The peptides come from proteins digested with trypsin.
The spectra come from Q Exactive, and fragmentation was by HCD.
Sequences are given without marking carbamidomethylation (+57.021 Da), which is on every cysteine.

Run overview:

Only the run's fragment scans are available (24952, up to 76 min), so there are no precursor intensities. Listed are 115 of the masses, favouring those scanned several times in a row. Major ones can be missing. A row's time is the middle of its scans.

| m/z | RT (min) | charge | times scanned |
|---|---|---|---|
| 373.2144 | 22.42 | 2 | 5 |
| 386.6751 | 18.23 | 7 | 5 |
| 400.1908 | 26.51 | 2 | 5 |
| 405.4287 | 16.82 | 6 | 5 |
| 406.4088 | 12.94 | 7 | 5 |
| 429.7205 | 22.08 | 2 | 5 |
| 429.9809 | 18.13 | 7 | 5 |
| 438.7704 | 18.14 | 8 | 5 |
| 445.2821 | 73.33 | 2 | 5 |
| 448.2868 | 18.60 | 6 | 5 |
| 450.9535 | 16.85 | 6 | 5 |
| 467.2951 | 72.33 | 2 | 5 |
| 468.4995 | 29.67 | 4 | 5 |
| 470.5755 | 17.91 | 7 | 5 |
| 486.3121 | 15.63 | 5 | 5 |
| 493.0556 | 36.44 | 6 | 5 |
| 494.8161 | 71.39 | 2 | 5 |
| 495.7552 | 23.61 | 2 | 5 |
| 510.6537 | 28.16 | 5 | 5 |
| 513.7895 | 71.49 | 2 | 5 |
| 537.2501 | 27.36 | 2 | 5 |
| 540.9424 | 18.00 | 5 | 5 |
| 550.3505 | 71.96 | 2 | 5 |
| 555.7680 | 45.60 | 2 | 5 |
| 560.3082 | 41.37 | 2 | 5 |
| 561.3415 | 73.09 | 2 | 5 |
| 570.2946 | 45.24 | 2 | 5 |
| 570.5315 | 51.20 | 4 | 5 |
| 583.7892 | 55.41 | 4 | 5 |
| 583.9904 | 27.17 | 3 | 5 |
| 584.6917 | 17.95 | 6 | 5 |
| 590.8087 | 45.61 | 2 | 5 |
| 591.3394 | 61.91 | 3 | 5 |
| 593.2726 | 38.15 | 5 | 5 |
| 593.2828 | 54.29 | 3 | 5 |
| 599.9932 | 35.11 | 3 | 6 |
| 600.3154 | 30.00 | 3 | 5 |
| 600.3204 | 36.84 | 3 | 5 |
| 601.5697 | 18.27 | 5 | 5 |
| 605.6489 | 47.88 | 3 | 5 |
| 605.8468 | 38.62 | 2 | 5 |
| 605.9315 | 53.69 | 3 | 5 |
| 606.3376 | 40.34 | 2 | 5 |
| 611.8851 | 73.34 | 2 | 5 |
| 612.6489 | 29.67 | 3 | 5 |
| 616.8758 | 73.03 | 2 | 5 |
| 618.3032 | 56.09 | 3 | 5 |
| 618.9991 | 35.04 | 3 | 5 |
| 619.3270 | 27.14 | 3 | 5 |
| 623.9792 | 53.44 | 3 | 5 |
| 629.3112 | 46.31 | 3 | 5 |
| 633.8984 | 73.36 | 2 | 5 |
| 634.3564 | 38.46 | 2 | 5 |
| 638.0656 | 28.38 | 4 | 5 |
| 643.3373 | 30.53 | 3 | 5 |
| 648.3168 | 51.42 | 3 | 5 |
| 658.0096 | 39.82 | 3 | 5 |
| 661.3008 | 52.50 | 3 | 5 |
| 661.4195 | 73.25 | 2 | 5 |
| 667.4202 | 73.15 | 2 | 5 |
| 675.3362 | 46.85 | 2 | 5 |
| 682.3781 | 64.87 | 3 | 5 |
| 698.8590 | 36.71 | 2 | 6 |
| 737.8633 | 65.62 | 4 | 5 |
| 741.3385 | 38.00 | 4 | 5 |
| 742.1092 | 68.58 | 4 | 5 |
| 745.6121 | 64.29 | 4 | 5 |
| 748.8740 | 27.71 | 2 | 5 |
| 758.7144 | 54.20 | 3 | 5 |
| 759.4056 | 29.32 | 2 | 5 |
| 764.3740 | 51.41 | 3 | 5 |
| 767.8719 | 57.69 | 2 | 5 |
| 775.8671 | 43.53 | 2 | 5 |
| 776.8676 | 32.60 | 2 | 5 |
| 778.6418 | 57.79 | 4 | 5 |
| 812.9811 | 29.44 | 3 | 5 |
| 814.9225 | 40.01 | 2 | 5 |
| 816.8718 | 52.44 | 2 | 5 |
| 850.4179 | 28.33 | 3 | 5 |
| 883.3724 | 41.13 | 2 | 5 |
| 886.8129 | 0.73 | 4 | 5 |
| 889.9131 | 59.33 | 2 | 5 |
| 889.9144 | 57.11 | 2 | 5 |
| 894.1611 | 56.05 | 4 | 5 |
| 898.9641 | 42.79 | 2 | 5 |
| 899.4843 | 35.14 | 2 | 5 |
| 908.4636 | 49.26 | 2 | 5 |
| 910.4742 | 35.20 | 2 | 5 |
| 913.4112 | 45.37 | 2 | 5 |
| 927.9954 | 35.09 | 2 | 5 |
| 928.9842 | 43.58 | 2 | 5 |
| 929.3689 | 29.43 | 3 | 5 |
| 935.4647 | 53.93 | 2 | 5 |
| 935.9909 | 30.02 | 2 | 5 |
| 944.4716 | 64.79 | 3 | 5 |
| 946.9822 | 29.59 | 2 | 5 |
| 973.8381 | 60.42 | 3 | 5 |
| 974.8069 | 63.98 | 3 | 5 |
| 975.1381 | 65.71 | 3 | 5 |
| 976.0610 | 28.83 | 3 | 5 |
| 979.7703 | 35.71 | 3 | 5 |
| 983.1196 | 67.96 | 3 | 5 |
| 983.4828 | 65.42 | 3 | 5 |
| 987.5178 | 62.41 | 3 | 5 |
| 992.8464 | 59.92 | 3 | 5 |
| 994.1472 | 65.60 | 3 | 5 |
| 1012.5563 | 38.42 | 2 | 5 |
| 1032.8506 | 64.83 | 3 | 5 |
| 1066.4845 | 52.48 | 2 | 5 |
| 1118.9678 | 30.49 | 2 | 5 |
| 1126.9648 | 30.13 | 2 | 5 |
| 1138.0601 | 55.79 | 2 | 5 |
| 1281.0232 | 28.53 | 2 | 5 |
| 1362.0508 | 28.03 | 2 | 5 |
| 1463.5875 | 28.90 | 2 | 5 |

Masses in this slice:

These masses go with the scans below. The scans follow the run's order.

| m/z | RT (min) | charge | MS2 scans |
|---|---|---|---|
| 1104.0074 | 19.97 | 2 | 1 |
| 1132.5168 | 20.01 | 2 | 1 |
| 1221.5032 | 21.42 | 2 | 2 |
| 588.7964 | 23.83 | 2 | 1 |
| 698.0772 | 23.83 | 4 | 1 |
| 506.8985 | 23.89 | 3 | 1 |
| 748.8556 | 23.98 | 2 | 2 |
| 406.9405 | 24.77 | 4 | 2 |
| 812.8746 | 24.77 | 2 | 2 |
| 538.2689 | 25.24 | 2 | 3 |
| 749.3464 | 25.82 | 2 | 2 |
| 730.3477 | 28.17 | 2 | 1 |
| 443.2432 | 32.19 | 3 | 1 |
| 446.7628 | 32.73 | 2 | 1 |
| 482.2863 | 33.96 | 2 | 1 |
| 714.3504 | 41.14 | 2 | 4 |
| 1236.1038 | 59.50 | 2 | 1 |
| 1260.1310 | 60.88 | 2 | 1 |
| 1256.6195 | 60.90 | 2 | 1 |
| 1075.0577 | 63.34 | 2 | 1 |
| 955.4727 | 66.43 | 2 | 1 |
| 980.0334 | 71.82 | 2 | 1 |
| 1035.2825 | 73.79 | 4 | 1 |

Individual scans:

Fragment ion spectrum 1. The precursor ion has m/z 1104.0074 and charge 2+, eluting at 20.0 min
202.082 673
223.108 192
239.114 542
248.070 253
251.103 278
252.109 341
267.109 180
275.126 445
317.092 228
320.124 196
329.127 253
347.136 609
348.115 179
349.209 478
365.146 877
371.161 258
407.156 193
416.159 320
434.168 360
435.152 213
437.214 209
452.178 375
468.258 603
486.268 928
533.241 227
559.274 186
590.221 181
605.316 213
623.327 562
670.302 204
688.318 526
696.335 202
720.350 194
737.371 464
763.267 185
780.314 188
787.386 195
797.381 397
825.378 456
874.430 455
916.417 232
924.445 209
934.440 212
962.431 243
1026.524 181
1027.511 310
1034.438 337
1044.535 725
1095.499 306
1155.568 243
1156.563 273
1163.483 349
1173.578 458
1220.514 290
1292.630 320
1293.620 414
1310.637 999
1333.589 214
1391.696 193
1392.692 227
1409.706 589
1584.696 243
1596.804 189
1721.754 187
Best candidate: NSYSCSVVHEGLHNHHTTK
Posterior probability: 99%
Assigned peaks: {"202.082": "b(2)", "223.108": "int SY-CO", "239.114": "int HT", "248.070": "int SC", "251.103": "int SY", "252.109": "int HN", "267.109": "int HE", "275.126": "int HH", "347.136": "b(3)-H2O", "349.209": "y(3)", "365.146": "b(3)", "434.168": "b(4)-H2O", "435.152": "b(4)-NH3", "437.214": "int HEGL", "452.178": "b(4)", "468.258": "y(4)-H2O", "486.268": "y(4)", "605.316": "y(5)-H2O", "623.327": "y(5)", "720.350": "y(6)-NH3", "737.371": "y(6)", "874.430": "y(7)", "1026.524": "y(9)-H2O", "1027.511": "y(9)-NH3", "1034.438": "b(9)", "1044.535": "y(9)", "1095.499": "parent-NH3^2+", "1155.568": "y(10)-H2O", "1156.563": "y(10)-H2O 13C", "1163.483": "b(10)", "1173.578": "y(10)", "1292.630": "y(11)-H2O", "1293.620": "y(11)-NH3", "1310.637": "y(11)", "1333.589": "b(12)", "1391.696": "y(12)-H2O", "1392.692": "y(12)-NH3", "1409.706": "y(12)", "1584.696": "b(14)", "1721.754": "b(15)"}

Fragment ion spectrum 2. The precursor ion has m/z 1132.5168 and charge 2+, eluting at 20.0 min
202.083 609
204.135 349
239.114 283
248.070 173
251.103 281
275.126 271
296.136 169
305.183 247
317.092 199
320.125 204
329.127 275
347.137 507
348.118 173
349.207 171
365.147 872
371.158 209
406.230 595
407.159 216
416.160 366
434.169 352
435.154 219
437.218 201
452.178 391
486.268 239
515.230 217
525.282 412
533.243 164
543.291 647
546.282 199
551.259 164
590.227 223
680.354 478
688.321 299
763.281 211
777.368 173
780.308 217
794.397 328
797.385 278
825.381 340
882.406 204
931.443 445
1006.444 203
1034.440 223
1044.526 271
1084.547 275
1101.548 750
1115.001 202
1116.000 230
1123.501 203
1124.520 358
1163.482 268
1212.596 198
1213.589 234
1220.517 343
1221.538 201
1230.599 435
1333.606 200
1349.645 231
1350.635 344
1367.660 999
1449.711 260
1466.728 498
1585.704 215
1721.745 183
Best candidate: no peptide assigned

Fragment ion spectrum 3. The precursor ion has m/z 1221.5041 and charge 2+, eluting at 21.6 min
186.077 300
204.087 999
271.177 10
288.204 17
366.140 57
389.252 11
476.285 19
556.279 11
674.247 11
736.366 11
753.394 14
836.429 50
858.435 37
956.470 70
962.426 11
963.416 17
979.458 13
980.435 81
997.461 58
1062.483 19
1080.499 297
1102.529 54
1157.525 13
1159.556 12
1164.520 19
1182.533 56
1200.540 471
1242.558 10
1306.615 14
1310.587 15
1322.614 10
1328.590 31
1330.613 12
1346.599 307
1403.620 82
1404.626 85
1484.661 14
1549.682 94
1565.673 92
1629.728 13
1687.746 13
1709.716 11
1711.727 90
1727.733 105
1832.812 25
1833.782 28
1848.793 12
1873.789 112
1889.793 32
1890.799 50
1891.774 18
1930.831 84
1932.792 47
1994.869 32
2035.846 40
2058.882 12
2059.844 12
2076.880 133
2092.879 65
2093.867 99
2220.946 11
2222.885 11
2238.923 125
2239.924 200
Best candidate: unidentified

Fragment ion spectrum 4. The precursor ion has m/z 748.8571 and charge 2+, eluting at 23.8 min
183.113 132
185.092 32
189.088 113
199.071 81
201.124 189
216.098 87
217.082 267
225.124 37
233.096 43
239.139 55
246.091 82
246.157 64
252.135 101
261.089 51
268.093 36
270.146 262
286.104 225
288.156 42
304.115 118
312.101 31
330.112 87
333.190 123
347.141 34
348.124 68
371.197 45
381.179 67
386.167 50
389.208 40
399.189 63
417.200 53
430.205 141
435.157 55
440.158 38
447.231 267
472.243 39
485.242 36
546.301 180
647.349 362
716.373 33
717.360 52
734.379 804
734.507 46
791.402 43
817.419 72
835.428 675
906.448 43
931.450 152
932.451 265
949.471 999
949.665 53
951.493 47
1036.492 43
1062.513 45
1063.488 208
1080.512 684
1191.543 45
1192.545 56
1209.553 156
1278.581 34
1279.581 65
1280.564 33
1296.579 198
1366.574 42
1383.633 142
Best candidate: LSSEMNTSTVNSAR
Posterior probability: 99%
Assigned peaks: {"183.113": "b(2)-H2O", "189.088": "int TS", "199.071": "int SE-H2O", "201.124": "b(2)", "216.098": "int NT", "217.082": "int SE", "233.096": "int EM-CO", "246.091": "int MN", "246.157": "y(2)", "261.089": "int EM", "270.146": "b(3)-H2O", "286.104": "int SSE-H2O", "288.156": "b(3)", "304.115": "int SSE", "330.112": "int SEM-H2O", "333.190": "y(3)", "347.141": "int MNT", "348.124": "int SEM", "399.189": "b(4)-H2O", "417.200": "b(4)", "430.205": "y(4)-NH3", "435.157": "int SSEM", "447.231": "y(4)", "546.301": "y(5)", "647.349": "y(6)", "716.373": "y(7)-H2O", "717.360": "y(7)-NH3", "734.379": "y(7)", "817.419": "y(8)-H2O", "835.428": "y(8)", "932.451": "y(9)-NH3", "949.471": "y(9)", "1063.488": "y(10)-NH3", "1080.512": "y(10)", "1191.543": "y(11)-H2O", "1192.545": "y(11)-H2O 13C", "1209.553": "y(11)", "1278.581": "y(12)-H2O", "1296.579": "y(12)"}

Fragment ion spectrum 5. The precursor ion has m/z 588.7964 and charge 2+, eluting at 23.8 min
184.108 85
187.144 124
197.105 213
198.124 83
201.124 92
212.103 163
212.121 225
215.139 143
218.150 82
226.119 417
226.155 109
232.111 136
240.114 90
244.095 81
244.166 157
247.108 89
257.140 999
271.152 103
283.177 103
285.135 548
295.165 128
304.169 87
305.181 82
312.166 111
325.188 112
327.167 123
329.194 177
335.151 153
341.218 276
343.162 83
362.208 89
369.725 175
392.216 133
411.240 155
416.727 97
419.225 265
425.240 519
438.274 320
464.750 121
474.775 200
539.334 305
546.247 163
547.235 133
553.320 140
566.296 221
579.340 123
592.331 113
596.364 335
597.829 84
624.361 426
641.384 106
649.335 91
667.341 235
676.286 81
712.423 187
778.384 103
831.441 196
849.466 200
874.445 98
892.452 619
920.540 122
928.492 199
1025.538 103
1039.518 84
Best candidate: HFPQTFGGGTK
Posterior probability: 99%
Assigned peaks: {"257.140": "a(2)", "285.135": "b(2)", "305.181": "y(3)", "327.167": "int PQT", "362.208": "y(4)", "419.225": "y(5)", "566.296": "y(6)", "649.335": "y(7)-H2O", "667.341": "y(7)", "874.445": "y(9)-H2O", "892.452": "y(9)", "1039.518": "y(10)"}

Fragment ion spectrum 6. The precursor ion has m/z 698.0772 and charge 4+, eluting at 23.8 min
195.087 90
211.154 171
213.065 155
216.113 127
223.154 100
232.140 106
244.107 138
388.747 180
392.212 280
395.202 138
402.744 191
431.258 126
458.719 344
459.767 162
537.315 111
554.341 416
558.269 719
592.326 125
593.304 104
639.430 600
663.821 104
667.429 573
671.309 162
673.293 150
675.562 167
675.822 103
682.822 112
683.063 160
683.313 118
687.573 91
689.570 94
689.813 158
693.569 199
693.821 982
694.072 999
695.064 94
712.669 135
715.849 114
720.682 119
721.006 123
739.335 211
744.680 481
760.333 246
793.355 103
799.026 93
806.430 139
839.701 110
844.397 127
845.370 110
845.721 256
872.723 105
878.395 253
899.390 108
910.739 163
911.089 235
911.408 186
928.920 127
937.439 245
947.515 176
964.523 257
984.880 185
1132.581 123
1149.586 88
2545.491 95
Best candidate: RVLGQLHGGPSSCSATGADRSDYYGR with a sodium ion in place of a proton (+21.982 Da); the site is not settled
Posterior probability: 90%
Assigned peaks: {"195.087": "int HG", "232.140": "y(2)", "395.202": "y(3)", "402.744": "b(7)^2+", "431.258": "b(8)^2+", "458.719": "y(7)^2+", "459.767": "b(9)^2+", "537.315": "b(5)-NH3", "554.341": "b(5)", "558.269": "y(4)", "639.430": "a(6)", "667.429": "b(6)", "673.293": "y(5)", "693.569": "parent-H2O^4+", "693.821": "parent-NH3^4+", "694.072": "parent-NH3^4+ 13C", "744.680": "b(22)^3+", "760.333": "y(6)", "799.026": "b(23)^3+", "845.370": "y(24)^3+", "878.395": "y(25)^3+", "899.390": "y(7)-NH3", "928.920": "b(19)-NH3^2+", "937.439": "b(19)^2+", "984.880": "y(19)-NH3^2+"}

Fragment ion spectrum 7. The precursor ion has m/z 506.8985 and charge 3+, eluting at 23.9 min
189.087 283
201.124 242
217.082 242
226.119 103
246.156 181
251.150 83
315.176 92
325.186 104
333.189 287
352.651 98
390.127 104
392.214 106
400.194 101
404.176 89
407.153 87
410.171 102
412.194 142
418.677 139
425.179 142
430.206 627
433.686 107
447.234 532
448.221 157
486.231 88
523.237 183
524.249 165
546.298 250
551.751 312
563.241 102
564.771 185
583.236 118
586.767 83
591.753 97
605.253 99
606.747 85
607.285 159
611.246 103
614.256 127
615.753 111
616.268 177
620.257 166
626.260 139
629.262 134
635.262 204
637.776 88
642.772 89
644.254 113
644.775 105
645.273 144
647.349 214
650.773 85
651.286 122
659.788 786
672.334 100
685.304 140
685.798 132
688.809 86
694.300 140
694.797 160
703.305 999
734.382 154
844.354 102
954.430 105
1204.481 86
Best candidate: unknown

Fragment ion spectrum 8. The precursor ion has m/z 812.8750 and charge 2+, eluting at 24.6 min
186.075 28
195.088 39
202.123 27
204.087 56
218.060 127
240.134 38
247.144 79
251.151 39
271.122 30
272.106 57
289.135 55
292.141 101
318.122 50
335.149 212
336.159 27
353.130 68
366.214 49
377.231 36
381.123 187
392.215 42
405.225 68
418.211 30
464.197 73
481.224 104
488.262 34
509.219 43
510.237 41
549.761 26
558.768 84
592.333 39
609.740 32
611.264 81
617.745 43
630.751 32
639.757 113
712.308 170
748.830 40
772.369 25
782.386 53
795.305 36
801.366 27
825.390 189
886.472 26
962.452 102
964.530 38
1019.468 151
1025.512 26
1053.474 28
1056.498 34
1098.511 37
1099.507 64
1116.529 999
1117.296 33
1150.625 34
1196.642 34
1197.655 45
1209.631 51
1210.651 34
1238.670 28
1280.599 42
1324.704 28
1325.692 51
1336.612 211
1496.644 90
Best candidate: KCGYPGHLTFECR
Posterior probability: 99%
Assigned peaks: {"195.088": "int GH", "218.060": "int CG", "251.151": "int HL", "271.122": "b(2)-H2O", "272.106": "b(2)-NH3", "289.135": "b(2)", "292.141": "int PGH", "318.122": "y(2)-NH3", "335.149": "y(2)", "381.123": "int CGY", "405.225": "int PGHL", "464.197": "y(3)", "481.224": "a(4)", "509.219": "b(4)", "510.237": "y(8)^2+", "549.761": "y(9)-H2O^2+", "558.768": "y(9)^2+", "611.264": "y(4)", "712.308": "y(5)", "748.830": "y(12)^2+", "825.390": "y(6)", "962.452": "y(7)", "1019.468": "y(8)", "1098.511": "y(9)-H2O", "1099.507": "y(9)-NH3", "1116.529": "y(9)", "1336.612": "y(11)", "1496.644": "y(12)"}

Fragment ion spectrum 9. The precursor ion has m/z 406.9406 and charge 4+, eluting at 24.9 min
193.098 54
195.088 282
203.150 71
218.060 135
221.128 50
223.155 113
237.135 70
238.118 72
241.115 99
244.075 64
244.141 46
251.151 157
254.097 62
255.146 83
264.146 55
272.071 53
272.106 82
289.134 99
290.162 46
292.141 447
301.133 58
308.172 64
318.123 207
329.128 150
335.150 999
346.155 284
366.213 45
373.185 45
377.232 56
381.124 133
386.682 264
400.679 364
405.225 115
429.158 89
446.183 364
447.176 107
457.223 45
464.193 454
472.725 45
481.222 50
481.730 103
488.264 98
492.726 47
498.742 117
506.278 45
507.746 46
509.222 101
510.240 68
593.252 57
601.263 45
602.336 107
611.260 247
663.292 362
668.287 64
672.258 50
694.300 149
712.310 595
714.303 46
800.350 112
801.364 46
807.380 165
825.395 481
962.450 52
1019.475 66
The same neutral mass as scan 8, in a different charge state and at about the same time. Recurring here: that scan's y(2), y(3), y(4), y(5), y(6), y(7), y(8) and y(8)^2+.
Best candidate: KCGYPGHLTFECR
Posterior probability: 99%
Assigned peaks: {"195.088": "int GH", "218.060": "int CG", "223.155": "int HL-CO", "251.151": "int HL", "272.106": "b(2)-NH3", "289.134": "b(2)", "292.141": "int PGH", "308.172": "int GHL", "318.123": "y(2)-NH3", "329.128": "b(3)-NH3", "335.150": "y(2)", "346.155": "b(3)", "381.124": "int CGY", "400.679": "b(7)^2+", "405.225": "int PGHL", "446.183": "y(3)-H2O", "457.223": "b(8)^2+", "464.193": "y(3)", "472.725": "y(7)-H2O^2+", "481.222": "a(4)", "481.730": "y(7)^2+", "498.742": "b(9)-H2O^2+", "507.746": "b(9)^2+", "509.222": "b(4)", "510.240": "y(8)^2+", "593.252": "y(4)-H2O", "611.260": "y(4)", "663.292": "b(6)", "694.300": "y(5)-H2O", "712.310": "y(5)", "800.350": "b(7)", "807.380": "y(6)-H2O", "825.395": "y(6)", "962.450": "y(7)", "1019.475": "y(8)"}

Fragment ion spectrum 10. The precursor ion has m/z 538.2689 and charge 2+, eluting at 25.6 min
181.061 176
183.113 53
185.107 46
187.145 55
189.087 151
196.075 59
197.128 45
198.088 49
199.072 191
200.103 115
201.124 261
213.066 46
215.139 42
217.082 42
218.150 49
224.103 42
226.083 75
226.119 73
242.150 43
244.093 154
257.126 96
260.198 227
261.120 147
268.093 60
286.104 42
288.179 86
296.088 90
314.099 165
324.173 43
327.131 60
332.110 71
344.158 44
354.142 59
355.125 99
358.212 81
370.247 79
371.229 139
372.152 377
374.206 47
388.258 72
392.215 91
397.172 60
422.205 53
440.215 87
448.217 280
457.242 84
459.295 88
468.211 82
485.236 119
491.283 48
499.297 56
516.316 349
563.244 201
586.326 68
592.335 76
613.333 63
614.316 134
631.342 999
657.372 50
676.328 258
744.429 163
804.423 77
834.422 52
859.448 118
Best candidate: ESDLN(deam)GAQIK
Posterior probability: 99%
Assigned peaks: {"189.087": "a(2)", "199.072": "b(2)-H2O", "217.082": "b(2)", "244.093": "int N(deam)GA", "257.126": "int GAQ", "260.198": "y(2)", "314.099": "b(3)-H2O", "332.110": "b(3)", "370.247": "y(3)-H2O", "371.229": "y(3)-NH3", "372.152": "int N(deam)GAQ", "388.258": "y(3)", "459.295": "y(4)", "516.316": "y(5)", "614.316": "y(6)-NH3", "631.342": "y(6)", "744.429": "y(7)", "859.448": "y(8)"}

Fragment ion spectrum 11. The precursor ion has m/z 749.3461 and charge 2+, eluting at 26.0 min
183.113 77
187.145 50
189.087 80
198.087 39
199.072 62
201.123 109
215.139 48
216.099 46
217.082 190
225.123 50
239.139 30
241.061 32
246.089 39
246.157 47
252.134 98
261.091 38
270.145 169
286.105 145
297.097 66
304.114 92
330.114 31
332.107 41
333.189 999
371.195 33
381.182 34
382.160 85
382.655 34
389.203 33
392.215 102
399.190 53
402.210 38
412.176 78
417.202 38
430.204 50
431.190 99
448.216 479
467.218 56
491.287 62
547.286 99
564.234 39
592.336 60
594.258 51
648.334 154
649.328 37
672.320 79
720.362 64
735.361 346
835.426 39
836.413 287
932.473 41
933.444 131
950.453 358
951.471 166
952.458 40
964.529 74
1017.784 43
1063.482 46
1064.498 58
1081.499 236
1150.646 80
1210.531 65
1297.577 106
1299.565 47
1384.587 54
Compared with scan 4, the neutral mass is about 0.98 Da heavier. Shared peaks include scan 4's b(2), b(4), y(2) and y(3). Shifted by that mass: scan 4's y(4) to 448.216, y(5) to 547.286, y(6) to 648.334, y(7) to 735.361, y(8) to 836.413.
Best candidate: LSSEMNTSTVN(deam)SAR
Posterior probability: 99%
Assigned peaks: {"183.113": "b(2)-H2O", "189.087": "int TS", "198.087": "int NT-H2O", "199.072": "int SE-H2O", "201.123": "b(2)", "216.099": "int NT", "217.082": "int SE", "246.089": "int MN", "246.157": "y(2)", "261.091": "int EM", "270.145": "b(3)-H2O", "286.105": "int SSE-H2O", "304.114": "int SSE", "333.189": "y(3)", "389.203": "a(4)", "399.190": "b(4)-H2O", "417.202": "b(4)", "430.204": "y(4)-H2O", "431.190": "y(4)-NH3", "448.216": "y(4)", "467.218": "y(9)-NH3^2+", "547.286": "y(5)", "648.334": "y(6)", "735.361": "y(7)", "836.413": "y(8)", "933.444": "y(9)-NH3", "950.453": "y(9)", "1063.482": "y(10)-H2O", "1081.499": "y(10)", "1210.531": "y(11)", "1297.577": "y(12)", "1384.587": "y(13)"}

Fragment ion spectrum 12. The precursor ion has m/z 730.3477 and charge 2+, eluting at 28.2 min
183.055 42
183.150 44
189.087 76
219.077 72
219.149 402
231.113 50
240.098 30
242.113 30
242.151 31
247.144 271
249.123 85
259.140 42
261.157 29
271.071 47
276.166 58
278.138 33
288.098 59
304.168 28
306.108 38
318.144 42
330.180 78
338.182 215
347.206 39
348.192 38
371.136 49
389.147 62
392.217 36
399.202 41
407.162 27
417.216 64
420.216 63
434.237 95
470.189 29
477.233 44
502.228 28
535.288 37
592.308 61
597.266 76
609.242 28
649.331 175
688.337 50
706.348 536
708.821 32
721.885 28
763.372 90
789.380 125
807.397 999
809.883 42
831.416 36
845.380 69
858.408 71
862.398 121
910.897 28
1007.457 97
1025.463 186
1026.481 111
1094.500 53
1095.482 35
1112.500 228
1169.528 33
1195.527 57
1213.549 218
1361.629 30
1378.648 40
Best candidate: VFTSW(diox)TGGGTSATR
Posterior probability: 90%
Assigned peaks: {"189.087": "int TS", "219.149": "a(2)", "231.113": "int FT-H2O", "247.144": "b(2)", "249.123": "int FT", "259.140": "y(2)-NH3", "276.166": "y(2)", "288.098": "int SW(diox)-H2O", "306.108": "int SW(diox)", "330.180": "b(3)-H2O", "347.206": "y(3)", "348.192": "b(3)", "417.216": "b(4)-H2O", "434.237": "y(4)", "535.288": "y(5)", "592.308": "y(6)", "649.331": "y(7)", "688.337": "y(8)-H2O", "706.348": "y(8)", "789.380": "y(9)-H2O", "807.397": "y(9)", "1007.457": "y(10)-H2O", "1025.463": "y(10)", "1094.500": "y(11)-H2O", "1095.482": "b(11)-H2O", "1112.500": "y(11)", "1195.527": "y(12)-H2O", "1213.549": "y(12)"}

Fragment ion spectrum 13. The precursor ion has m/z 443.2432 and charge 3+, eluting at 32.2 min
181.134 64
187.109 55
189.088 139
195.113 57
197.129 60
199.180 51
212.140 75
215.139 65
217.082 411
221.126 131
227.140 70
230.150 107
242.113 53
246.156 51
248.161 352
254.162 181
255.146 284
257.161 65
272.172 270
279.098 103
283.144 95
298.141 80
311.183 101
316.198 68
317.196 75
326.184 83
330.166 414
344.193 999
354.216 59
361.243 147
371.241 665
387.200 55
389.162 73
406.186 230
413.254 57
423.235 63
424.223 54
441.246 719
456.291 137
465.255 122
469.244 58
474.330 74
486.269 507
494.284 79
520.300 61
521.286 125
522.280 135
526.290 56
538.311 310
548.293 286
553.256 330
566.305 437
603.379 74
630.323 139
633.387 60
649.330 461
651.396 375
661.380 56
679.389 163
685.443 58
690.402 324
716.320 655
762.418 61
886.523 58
Best candidate: RPGPGTLYDVPR
Posterior probability: 99%
Assigned peaks: {"254.162": "b(2)", "255.146": "y(2)-NH3", "272.172": "y(2)", "311.183": "b(3)", "354.216": "y(3)-NH3", "371.241": "y(3)", "465.255": "b(5)", "469.244": "y(4)-NH3", "486.269": "y(4)", "538.311": "a(6)", "548.293": "b(6)-H2O", "566.305": "b(6)", "649.330": "y(5)", "651.396": "a(7)", "661.380": "b(7)-H2O", "679.389": "b(7)", "762.418": "y(6)"}

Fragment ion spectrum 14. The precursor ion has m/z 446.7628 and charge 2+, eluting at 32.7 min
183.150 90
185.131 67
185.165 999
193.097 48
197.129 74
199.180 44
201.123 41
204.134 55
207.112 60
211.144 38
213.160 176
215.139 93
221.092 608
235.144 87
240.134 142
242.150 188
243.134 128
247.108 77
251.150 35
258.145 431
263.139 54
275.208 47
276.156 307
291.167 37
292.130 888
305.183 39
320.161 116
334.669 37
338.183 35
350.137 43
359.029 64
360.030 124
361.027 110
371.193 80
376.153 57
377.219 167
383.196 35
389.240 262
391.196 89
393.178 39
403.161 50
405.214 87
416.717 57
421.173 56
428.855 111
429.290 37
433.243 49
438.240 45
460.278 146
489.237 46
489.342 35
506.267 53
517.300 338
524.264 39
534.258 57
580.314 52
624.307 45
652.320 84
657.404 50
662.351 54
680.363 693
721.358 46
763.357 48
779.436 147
Best candidate: IVYGALEK
Posterior probability: 99%
Assigned peaks: {"185.131": "int AL", "185.165": "a(2)", "193.097": "int YG-CO", "213.160": "b(2)", "215.139": "int LE-CO", "221.092": "int YG", "235.144": "int VY-CO", "242.150": "int GAL", "243.134": "int LE", "258.145": "y(2)-H2O", "263.139": "int VY", "276.156": "y(2)", "292.130": "int YGA", "320.161": "int VYG", "371.193": "int GALE", "389.240": "y(3)", "391.196": "int VYGA", "405.214": "int YGAL", "433.243": "b(4)", "460.278": "y(4)", "517.300": "y(5)", "662.351": "y(6)-H2O", "680.363": "y(6)", "779.436": "y(7)"}

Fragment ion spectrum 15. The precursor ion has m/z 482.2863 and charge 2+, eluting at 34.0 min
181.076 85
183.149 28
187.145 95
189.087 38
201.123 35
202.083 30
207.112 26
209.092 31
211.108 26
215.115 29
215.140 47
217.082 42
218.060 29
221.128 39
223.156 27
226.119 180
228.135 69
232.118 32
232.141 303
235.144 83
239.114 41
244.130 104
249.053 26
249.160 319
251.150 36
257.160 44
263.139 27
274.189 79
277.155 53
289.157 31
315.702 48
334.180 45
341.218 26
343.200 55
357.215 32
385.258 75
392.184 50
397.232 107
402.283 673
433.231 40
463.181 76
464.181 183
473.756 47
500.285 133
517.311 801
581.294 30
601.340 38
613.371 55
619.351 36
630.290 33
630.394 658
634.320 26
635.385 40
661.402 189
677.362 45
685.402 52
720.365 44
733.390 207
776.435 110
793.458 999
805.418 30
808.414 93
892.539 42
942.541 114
Best candidate: AVYIDKVR
Posterior probability: 99%
Assigned peaks: {"235.144": "int VY-CO", "244.130": "int DK", "249.160": "int YI-CO", "257.160": "y(2)-NH3", "263.139": "int VY", "274.189": "y(2)", "277.155": "int YI", "315.702": "y(5)^2+", "334.180": "b(3)", "343.200": "int DKV", "357.215": "int IDK", "385.258": "y(3)-NH3", "392.184": "int YID", "397.232": "y(6)^2+", "402.283": "y(3)", "500.285": "y(4)-NH3", "517.311": "y(4)", "613.371": "y(5)-NH3", "630.394": "y(5)", "776.435": "y(6)-NH3", "793.458": "y(6)"}

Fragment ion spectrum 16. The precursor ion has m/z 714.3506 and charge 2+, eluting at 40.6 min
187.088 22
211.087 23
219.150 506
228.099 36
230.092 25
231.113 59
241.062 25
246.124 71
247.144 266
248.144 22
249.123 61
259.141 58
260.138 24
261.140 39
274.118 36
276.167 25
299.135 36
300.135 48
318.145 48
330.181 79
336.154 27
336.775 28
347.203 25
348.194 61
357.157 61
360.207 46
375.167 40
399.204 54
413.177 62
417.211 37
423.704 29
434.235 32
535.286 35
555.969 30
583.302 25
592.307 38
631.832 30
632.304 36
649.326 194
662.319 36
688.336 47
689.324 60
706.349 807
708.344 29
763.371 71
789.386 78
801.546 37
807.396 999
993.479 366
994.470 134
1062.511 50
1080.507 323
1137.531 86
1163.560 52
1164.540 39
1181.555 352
Relative to scan 12, the neutral mass is about 31.99 Da lighter. Recurring here: that scan's y(2), y(3), y(4), y(5), y(6), y(7), y(8) and y(9). Shifted by that mass: scan 12's y(10) to 993.479, y(11) to 1080.507, y(12) to 1181.555.
Best candidate: VFTSWTGGGTSATR
Posterior probability: 99%
Assigned peaks: {"219.150": "a(2)", "231.113": "int FT-H2O", "246.124": "int SW-CO", "247.144": "b(2)", "249.123": "int FT", "259.141": "y(2)-NH3", "274.118": "int SW", "276.167": "y(2)", "318.145": "int FTS-H2O", "330.181": "b(3)-H2O", "336.154": "int FTS", "347.203": "y(3)", "348.194": "b(3)", "357.157": "int TSW-H2O", "375.167": "int TSW", "417.211": "b(4)-H2O", "434.235": "y(4)", "535.286": "y(5)", "592.307": "y(6)", "632.304": "y(7)-NH3", "649.326": "y(7)", "688.336": "y(8)-H2O", "689.324": "y(8)-NH3", "706.349": "y(8)", "789.386": "y(9)-H2O", "807.396": "y(9)", "993.479": "y(10)", "994.470": "b(10)", "1062.511": "y(11)-H2O", "1080.507": "y(11)", "1163.560": "y(12)-H2O", "1164.540": "y(12)-NH3", "1181.555": "y(12)"}

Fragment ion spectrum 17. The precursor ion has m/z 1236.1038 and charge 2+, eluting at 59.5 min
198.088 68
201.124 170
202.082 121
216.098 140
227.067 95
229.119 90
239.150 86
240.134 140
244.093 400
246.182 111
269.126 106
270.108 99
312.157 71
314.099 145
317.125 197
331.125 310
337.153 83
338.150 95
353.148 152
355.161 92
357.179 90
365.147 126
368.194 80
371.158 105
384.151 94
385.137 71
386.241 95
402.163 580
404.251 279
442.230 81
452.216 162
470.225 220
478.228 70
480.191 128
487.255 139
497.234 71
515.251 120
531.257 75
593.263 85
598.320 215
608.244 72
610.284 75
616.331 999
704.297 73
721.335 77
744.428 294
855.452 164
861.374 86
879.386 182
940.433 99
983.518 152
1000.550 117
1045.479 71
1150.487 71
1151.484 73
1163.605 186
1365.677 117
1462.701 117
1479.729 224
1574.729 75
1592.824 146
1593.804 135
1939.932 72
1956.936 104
Best candidate: ASQDISNYLNW(ox)YQQKPDGTVK
Posterior probability: 90%
Assigned peaks: {"198.088": "int SQ-H2O", "201.124": "int IS", "202.082": "int SN", "216.098": "int SQ", "229.119": "int DI", "244.093": "int QD", "246.182": "y(2)", "269.126": "b(3)-H2O", "270.108": "b(3)-NH3", "317.125": "int NW(ox)", "331.125": "int SQD", "357.179": "int QDI", "365.147": "int SNY", "371.158": "int PDGT", "384.151": "b(4)-H2O", "385.137": "b(4)-NH3", "386.241": "y(4)-H2O", "402.163": "b(4)", "404.251": "y(4)", "470.225": "int PDGTV", "478.228": "int ISNY", "480.191": "int NW(ox)Y", "487.255": "a(5)", "497.234": "b(5)-H2O", "515.251": "b(5)", "598.320": "y(6)-H2O", "608.244": "int NW(ox)YQ", "616.331": "y(6)", "744.428": "y(7)", "855.452": "y(8)-NH3", "861.374": "b(8)-H2O", "879.386": "b(8)", "983.518": "y(9)-NH3", "1000.550": "y(9)", "1163.605": "y(10)", "1365.677": "y(11)", "1462.701": "y(12)-NH3", "1479.729": "y(12)", "1592.824": "y(13)", "1939.932": "y(16)-NH3", "1956.936": "y(16)"}

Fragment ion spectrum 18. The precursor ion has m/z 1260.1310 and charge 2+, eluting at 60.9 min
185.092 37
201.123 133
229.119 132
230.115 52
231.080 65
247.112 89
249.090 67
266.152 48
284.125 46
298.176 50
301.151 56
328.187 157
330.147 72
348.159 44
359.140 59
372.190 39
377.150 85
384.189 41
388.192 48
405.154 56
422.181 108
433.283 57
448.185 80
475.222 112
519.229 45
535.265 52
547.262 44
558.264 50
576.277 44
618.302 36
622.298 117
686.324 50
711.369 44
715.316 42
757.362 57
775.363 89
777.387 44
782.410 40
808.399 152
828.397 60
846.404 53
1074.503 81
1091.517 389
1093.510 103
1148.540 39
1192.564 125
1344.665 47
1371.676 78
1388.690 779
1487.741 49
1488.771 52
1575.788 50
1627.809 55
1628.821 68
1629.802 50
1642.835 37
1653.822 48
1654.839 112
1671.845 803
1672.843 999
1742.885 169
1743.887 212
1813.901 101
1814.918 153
Best candidate: DIVMTQTAPSALVTPGESVSISCR
Posterior probability: 90%
Assigned peaks: {"201.123": "a(2)", "229.119": "b(2)", "284.125": "int PGE", "298.176": "int VTP", "301.151": "int QTA", "328.187": "b(3)", "405.154": "y(3)-NH3", "422.181": "y(3)", "448.185": "int SISC", "535.265": "y(4)", "622.298": "y(5)", "808.399": "y(7)", "1091.517": "y(10)", "1192.564": "y(11)", "1813.901": "y(18)-H2O", "1814.918": "y(18)-H2O 13C"}

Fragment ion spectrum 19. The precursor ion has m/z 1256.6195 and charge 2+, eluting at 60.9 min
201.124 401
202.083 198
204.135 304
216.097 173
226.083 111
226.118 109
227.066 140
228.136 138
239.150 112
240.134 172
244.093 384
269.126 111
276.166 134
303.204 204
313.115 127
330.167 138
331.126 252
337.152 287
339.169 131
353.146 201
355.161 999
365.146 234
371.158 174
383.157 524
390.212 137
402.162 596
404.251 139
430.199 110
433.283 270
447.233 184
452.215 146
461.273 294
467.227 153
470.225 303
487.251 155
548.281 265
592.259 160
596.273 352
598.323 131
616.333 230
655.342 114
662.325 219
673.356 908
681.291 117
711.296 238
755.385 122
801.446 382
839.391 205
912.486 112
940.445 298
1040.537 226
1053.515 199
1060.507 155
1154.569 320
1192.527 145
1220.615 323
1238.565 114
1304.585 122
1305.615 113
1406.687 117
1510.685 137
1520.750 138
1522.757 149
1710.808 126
Best candidate: no reliable match

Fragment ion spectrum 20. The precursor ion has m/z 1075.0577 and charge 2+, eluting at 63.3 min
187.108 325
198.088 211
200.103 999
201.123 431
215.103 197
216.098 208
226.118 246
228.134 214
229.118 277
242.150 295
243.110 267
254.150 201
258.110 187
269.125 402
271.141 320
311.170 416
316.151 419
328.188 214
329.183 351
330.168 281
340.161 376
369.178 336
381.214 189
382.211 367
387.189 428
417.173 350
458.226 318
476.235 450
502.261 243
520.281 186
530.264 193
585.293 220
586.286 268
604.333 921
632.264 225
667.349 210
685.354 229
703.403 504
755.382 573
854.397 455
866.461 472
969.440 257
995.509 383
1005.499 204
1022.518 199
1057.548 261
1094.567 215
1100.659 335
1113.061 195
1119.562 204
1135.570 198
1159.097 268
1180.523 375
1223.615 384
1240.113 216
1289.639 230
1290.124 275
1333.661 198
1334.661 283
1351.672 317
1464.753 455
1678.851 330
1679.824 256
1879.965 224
Best candidate: AGAASLDVIQEVEYVKEEAK
Posterior probability: 99%
Assigned peaks: {"187.108": "int DV-CO", "200.103": "b(3)", "201.123": "y(2)-NH3", "215.103": "int DV", "229.118": "int LD", "242.150": "int IQ", "258.110": "int QE", "271.141": "b(4)", "316.151": "int SLD", "328.188": "int LDV", "329.183": "y(3)-H2O", "330.168": "y(3)-NH3", "340.161": "b(5)-H2O", "369.178": "int KEE-H2O", "387.189": "int KEE", "458.226": "y(4)-H2O", "476.235": "y(4)", "520.281": "int EYVK", "586.286": "b(7)", "604.333": "y(5)", "667.349": "b(8)-H2O", "685.354": "b(8)", "703.403": "y(6)", "866.461": "y(7)", "995.509": "y(8)", "1094.567": "y(9)", "1223.615": "y(10)", "1333.661": "y(11)-H2O", "1334.661": "y(11)-NH3", "1351.672": "y(11)", "1464.753": "y(12)", "1678.851": "y(14)"}

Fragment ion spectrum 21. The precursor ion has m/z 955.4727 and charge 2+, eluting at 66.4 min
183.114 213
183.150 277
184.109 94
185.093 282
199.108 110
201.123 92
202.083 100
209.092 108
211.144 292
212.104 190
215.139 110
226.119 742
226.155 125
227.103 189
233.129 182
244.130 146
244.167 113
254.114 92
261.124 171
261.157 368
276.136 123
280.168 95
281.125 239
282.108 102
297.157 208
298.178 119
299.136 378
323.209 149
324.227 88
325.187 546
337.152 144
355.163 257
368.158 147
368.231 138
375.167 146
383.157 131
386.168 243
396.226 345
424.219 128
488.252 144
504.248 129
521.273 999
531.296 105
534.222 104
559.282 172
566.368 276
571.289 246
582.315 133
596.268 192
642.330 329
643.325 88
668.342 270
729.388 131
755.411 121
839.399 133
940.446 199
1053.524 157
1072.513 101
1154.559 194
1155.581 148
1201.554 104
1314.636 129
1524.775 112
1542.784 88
Best candidate: SPNSPIIEEFQFPYNK
Posterior probability: 99%
Assigned peaks: {"185.093": "b(2)", "244.130": "y(2)-NH3", "261.157": "y(2)", "280.168": "int SPI-H2O", "281.125": "b(3)-H2O", "282.108": "b(3)-NH3", "298.178": "int SPI", "299.136": "b(3)", "324.227": "int PII", "368.158": "b(4)-H2O", "375.167": "int PYN", "386.168": "b(4)", "424.219": "y(3)", "504.248": "y(4)-NH3", "521.273": "y(4)", "534.222": "int EEFQ", "582.315": "int PIIEE", "668.342": "y(5)", "729.388": "int PIIEEF", "1072.513": "y(8)", "1201.554": "y(9)", "1314.636": "y(10)", "1524.775": "y(12)"}

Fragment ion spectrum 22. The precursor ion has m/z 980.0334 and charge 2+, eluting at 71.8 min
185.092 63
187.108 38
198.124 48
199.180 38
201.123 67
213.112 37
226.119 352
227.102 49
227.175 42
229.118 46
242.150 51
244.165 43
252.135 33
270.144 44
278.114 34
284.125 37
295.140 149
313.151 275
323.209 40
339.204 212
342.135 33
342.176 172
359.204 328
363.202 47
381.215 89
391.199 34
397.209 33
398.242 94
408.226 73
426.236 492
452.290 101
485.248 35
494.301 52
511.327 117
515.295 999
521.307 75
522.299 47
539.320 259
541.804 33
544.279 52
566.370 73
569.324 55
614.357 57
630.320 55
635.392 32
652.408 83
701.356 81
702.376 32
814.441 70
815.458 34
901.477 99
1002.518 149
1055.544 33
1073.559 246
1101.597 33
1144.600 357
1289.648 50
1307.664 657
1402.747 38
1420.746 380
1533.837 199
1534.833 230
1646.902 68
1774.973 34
Best candidate: SPQLLIYAATSLADGVPSR
Posterior probability: 99%
Assigned peaks: {"185.092": "b(2)", "198.124": "int PQ-CO", "199.180": "int LL-CO", "201.123": "int SL", "226.119": "int PQ", "227.175": "int LL", "242.150": "int QL", "295.140": "b(3)-H2O", "313.151": "b(3)", "339.204": "int PQL", "342.176": "y(3)-NH3", "359.204": "y(3)", "398.242": "a(4)", "408.226": "b(4)-H2O", "426.236": "b(4)", "452.290": "int PQLL", "511.327": "a(5)", "515.295": "y(5)", "521.307": "b(5)-H2O", "522.299": "b(5)-NH3", "539.320": "b(5)", "630.320": "y(6)", "652.408": "b(6)", "701.356": "y(7)", "814.441": "y(8)", "901.477": "y(9)", "1002.518": "y(10)", "1055.544": "y(11)-H2O", "1073.559": "y(11)", "1144.600": "y(12)", "1289.648": "y(13)-H2O", "1307.664": "y(13)", "1402.747": "y(14)-H2O", "1420.746": "y(14)", "1533.837": "y(15)", "1534.833": "y(15) 13C", "1646.902": "y(16)", "1774.973": "y(17)"}

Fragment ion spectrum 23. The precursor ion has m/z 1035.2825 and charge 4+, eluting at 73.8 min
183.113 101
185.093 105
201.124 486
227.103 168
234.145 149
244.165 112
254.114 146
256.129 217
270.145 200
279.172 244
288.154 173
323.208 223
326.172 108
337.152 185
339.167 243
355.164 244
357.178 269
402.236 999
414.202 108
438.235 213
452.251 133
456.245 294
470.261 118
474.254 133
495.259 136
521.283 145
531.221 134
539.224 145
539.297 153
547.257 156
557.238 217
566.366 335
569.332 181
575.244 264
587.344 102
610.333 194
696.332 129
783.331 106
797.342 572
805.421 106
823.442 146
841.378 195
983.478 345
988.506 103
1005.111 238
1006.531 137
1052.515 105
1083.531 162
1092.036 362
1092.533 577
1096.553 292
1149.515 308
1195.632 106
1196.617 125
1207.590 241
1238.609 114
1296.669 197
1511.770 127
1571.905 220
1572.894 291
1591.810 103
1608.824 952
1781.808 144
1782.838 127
Best candidate: TVSSVLQSGFYSLSSLVTVPSSTW(ox)PSQTVICNVAHPASK
Posterior probability: 35%
Assigned peaks: {"183.113": "b(2)-H2O", "185.093": "int PS", "201.124": "b(2)", "234.145": "y(2)", "256.129": "int PAS", "270.145": "y(5)^2+", "288.154": "b(3)", "357.178": "b(4)-H2O", "402.236": "y(4)", "414.202": "int PSQT", "456.245": "b(5)-H2O", "474.254": "b(5)", "521.283": "y(5)-H2O", "539.297": "y(5)", "569.332": "b(6)-H2O", "575.244": "int PSSTW(ox)", "587.344": "b(6)", "610.333": "y(6)", "805.421": "y(8)-H2O", "823.442": "y(8)", "983.478": "y(9)", "988.506": "b(10)-H2O", "1006.531": "b(10)", "1083.531": "y(20)-NH3^2+", "1092.036": "y(20)^2+", "1092.533": "y(20)^2+ 13C", "1096.553": "y(10)", "1195.632": "y(11)", "1238.609": "b(12)-H2O", "1296.669": "y(12)", "1511.770": "y(14)", "1591.810": "y(15)-NH3", "1608.824": "y(15)"}

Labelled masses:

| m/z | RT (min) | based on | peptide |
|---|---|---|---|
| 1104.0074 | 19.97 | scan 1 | NSYSCSVVHEGLHNHHTTK |
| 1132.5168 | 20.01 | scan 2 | unlabelled |
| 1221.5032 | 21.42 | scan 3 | unlabelled |
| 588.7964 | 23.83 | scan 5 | HFPQTFGGGTK |
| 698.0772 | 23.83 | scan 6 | RVLGQLHGGPSSCSATGADRSDYYGR, carrying a sodium ion in place of a proton (+21.982 Da) at an undetermined site |
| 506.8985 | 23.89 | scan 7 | unlabelled |
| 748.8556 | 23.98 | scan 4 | LSSEMNTSTVNSAR |
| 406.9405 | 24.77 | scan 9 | KCGYPGHLTFECR |
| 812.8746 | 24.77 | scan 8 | KCGYPGHLTFECR |
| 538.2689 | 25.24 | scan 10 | ESDLN(deam)GAQIK |
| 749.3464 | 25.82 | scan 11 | LSSEMNTSTVN(deam)SAR |
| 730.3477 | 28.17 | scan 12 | VFTSW(diox)TGGGTSATR |
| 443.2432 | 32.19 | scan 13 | RPGPGTLYDVPR |
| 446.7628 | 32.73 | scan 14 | IVYGALEK |
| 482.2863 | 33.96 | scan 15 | AVYIDKVR |
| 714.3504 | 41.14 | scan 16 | VFTSWTGGGTSATR |
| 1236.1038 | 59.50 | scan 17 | ASQDISNYLNW(ox)YQQKPDGTVK |
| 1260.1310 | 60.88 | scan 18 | DIVMTQTAPSALVTPGESVSISCR |
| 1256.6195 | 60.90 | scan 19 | unlabelled |
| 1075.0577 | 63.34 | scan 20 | AGAASLDVIQEVEYVKEEAK |
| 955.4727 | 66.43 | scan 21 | SPNSPIIEEFQFPYNK |
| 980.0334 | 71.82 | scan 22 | SPQLLIYAATSLADGVPSR |
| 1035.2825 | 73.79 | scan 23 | TVSSVLQSGFYSLSSLVTVPSSTW(ox)PSQTVICNVAHPASK (only a guess) |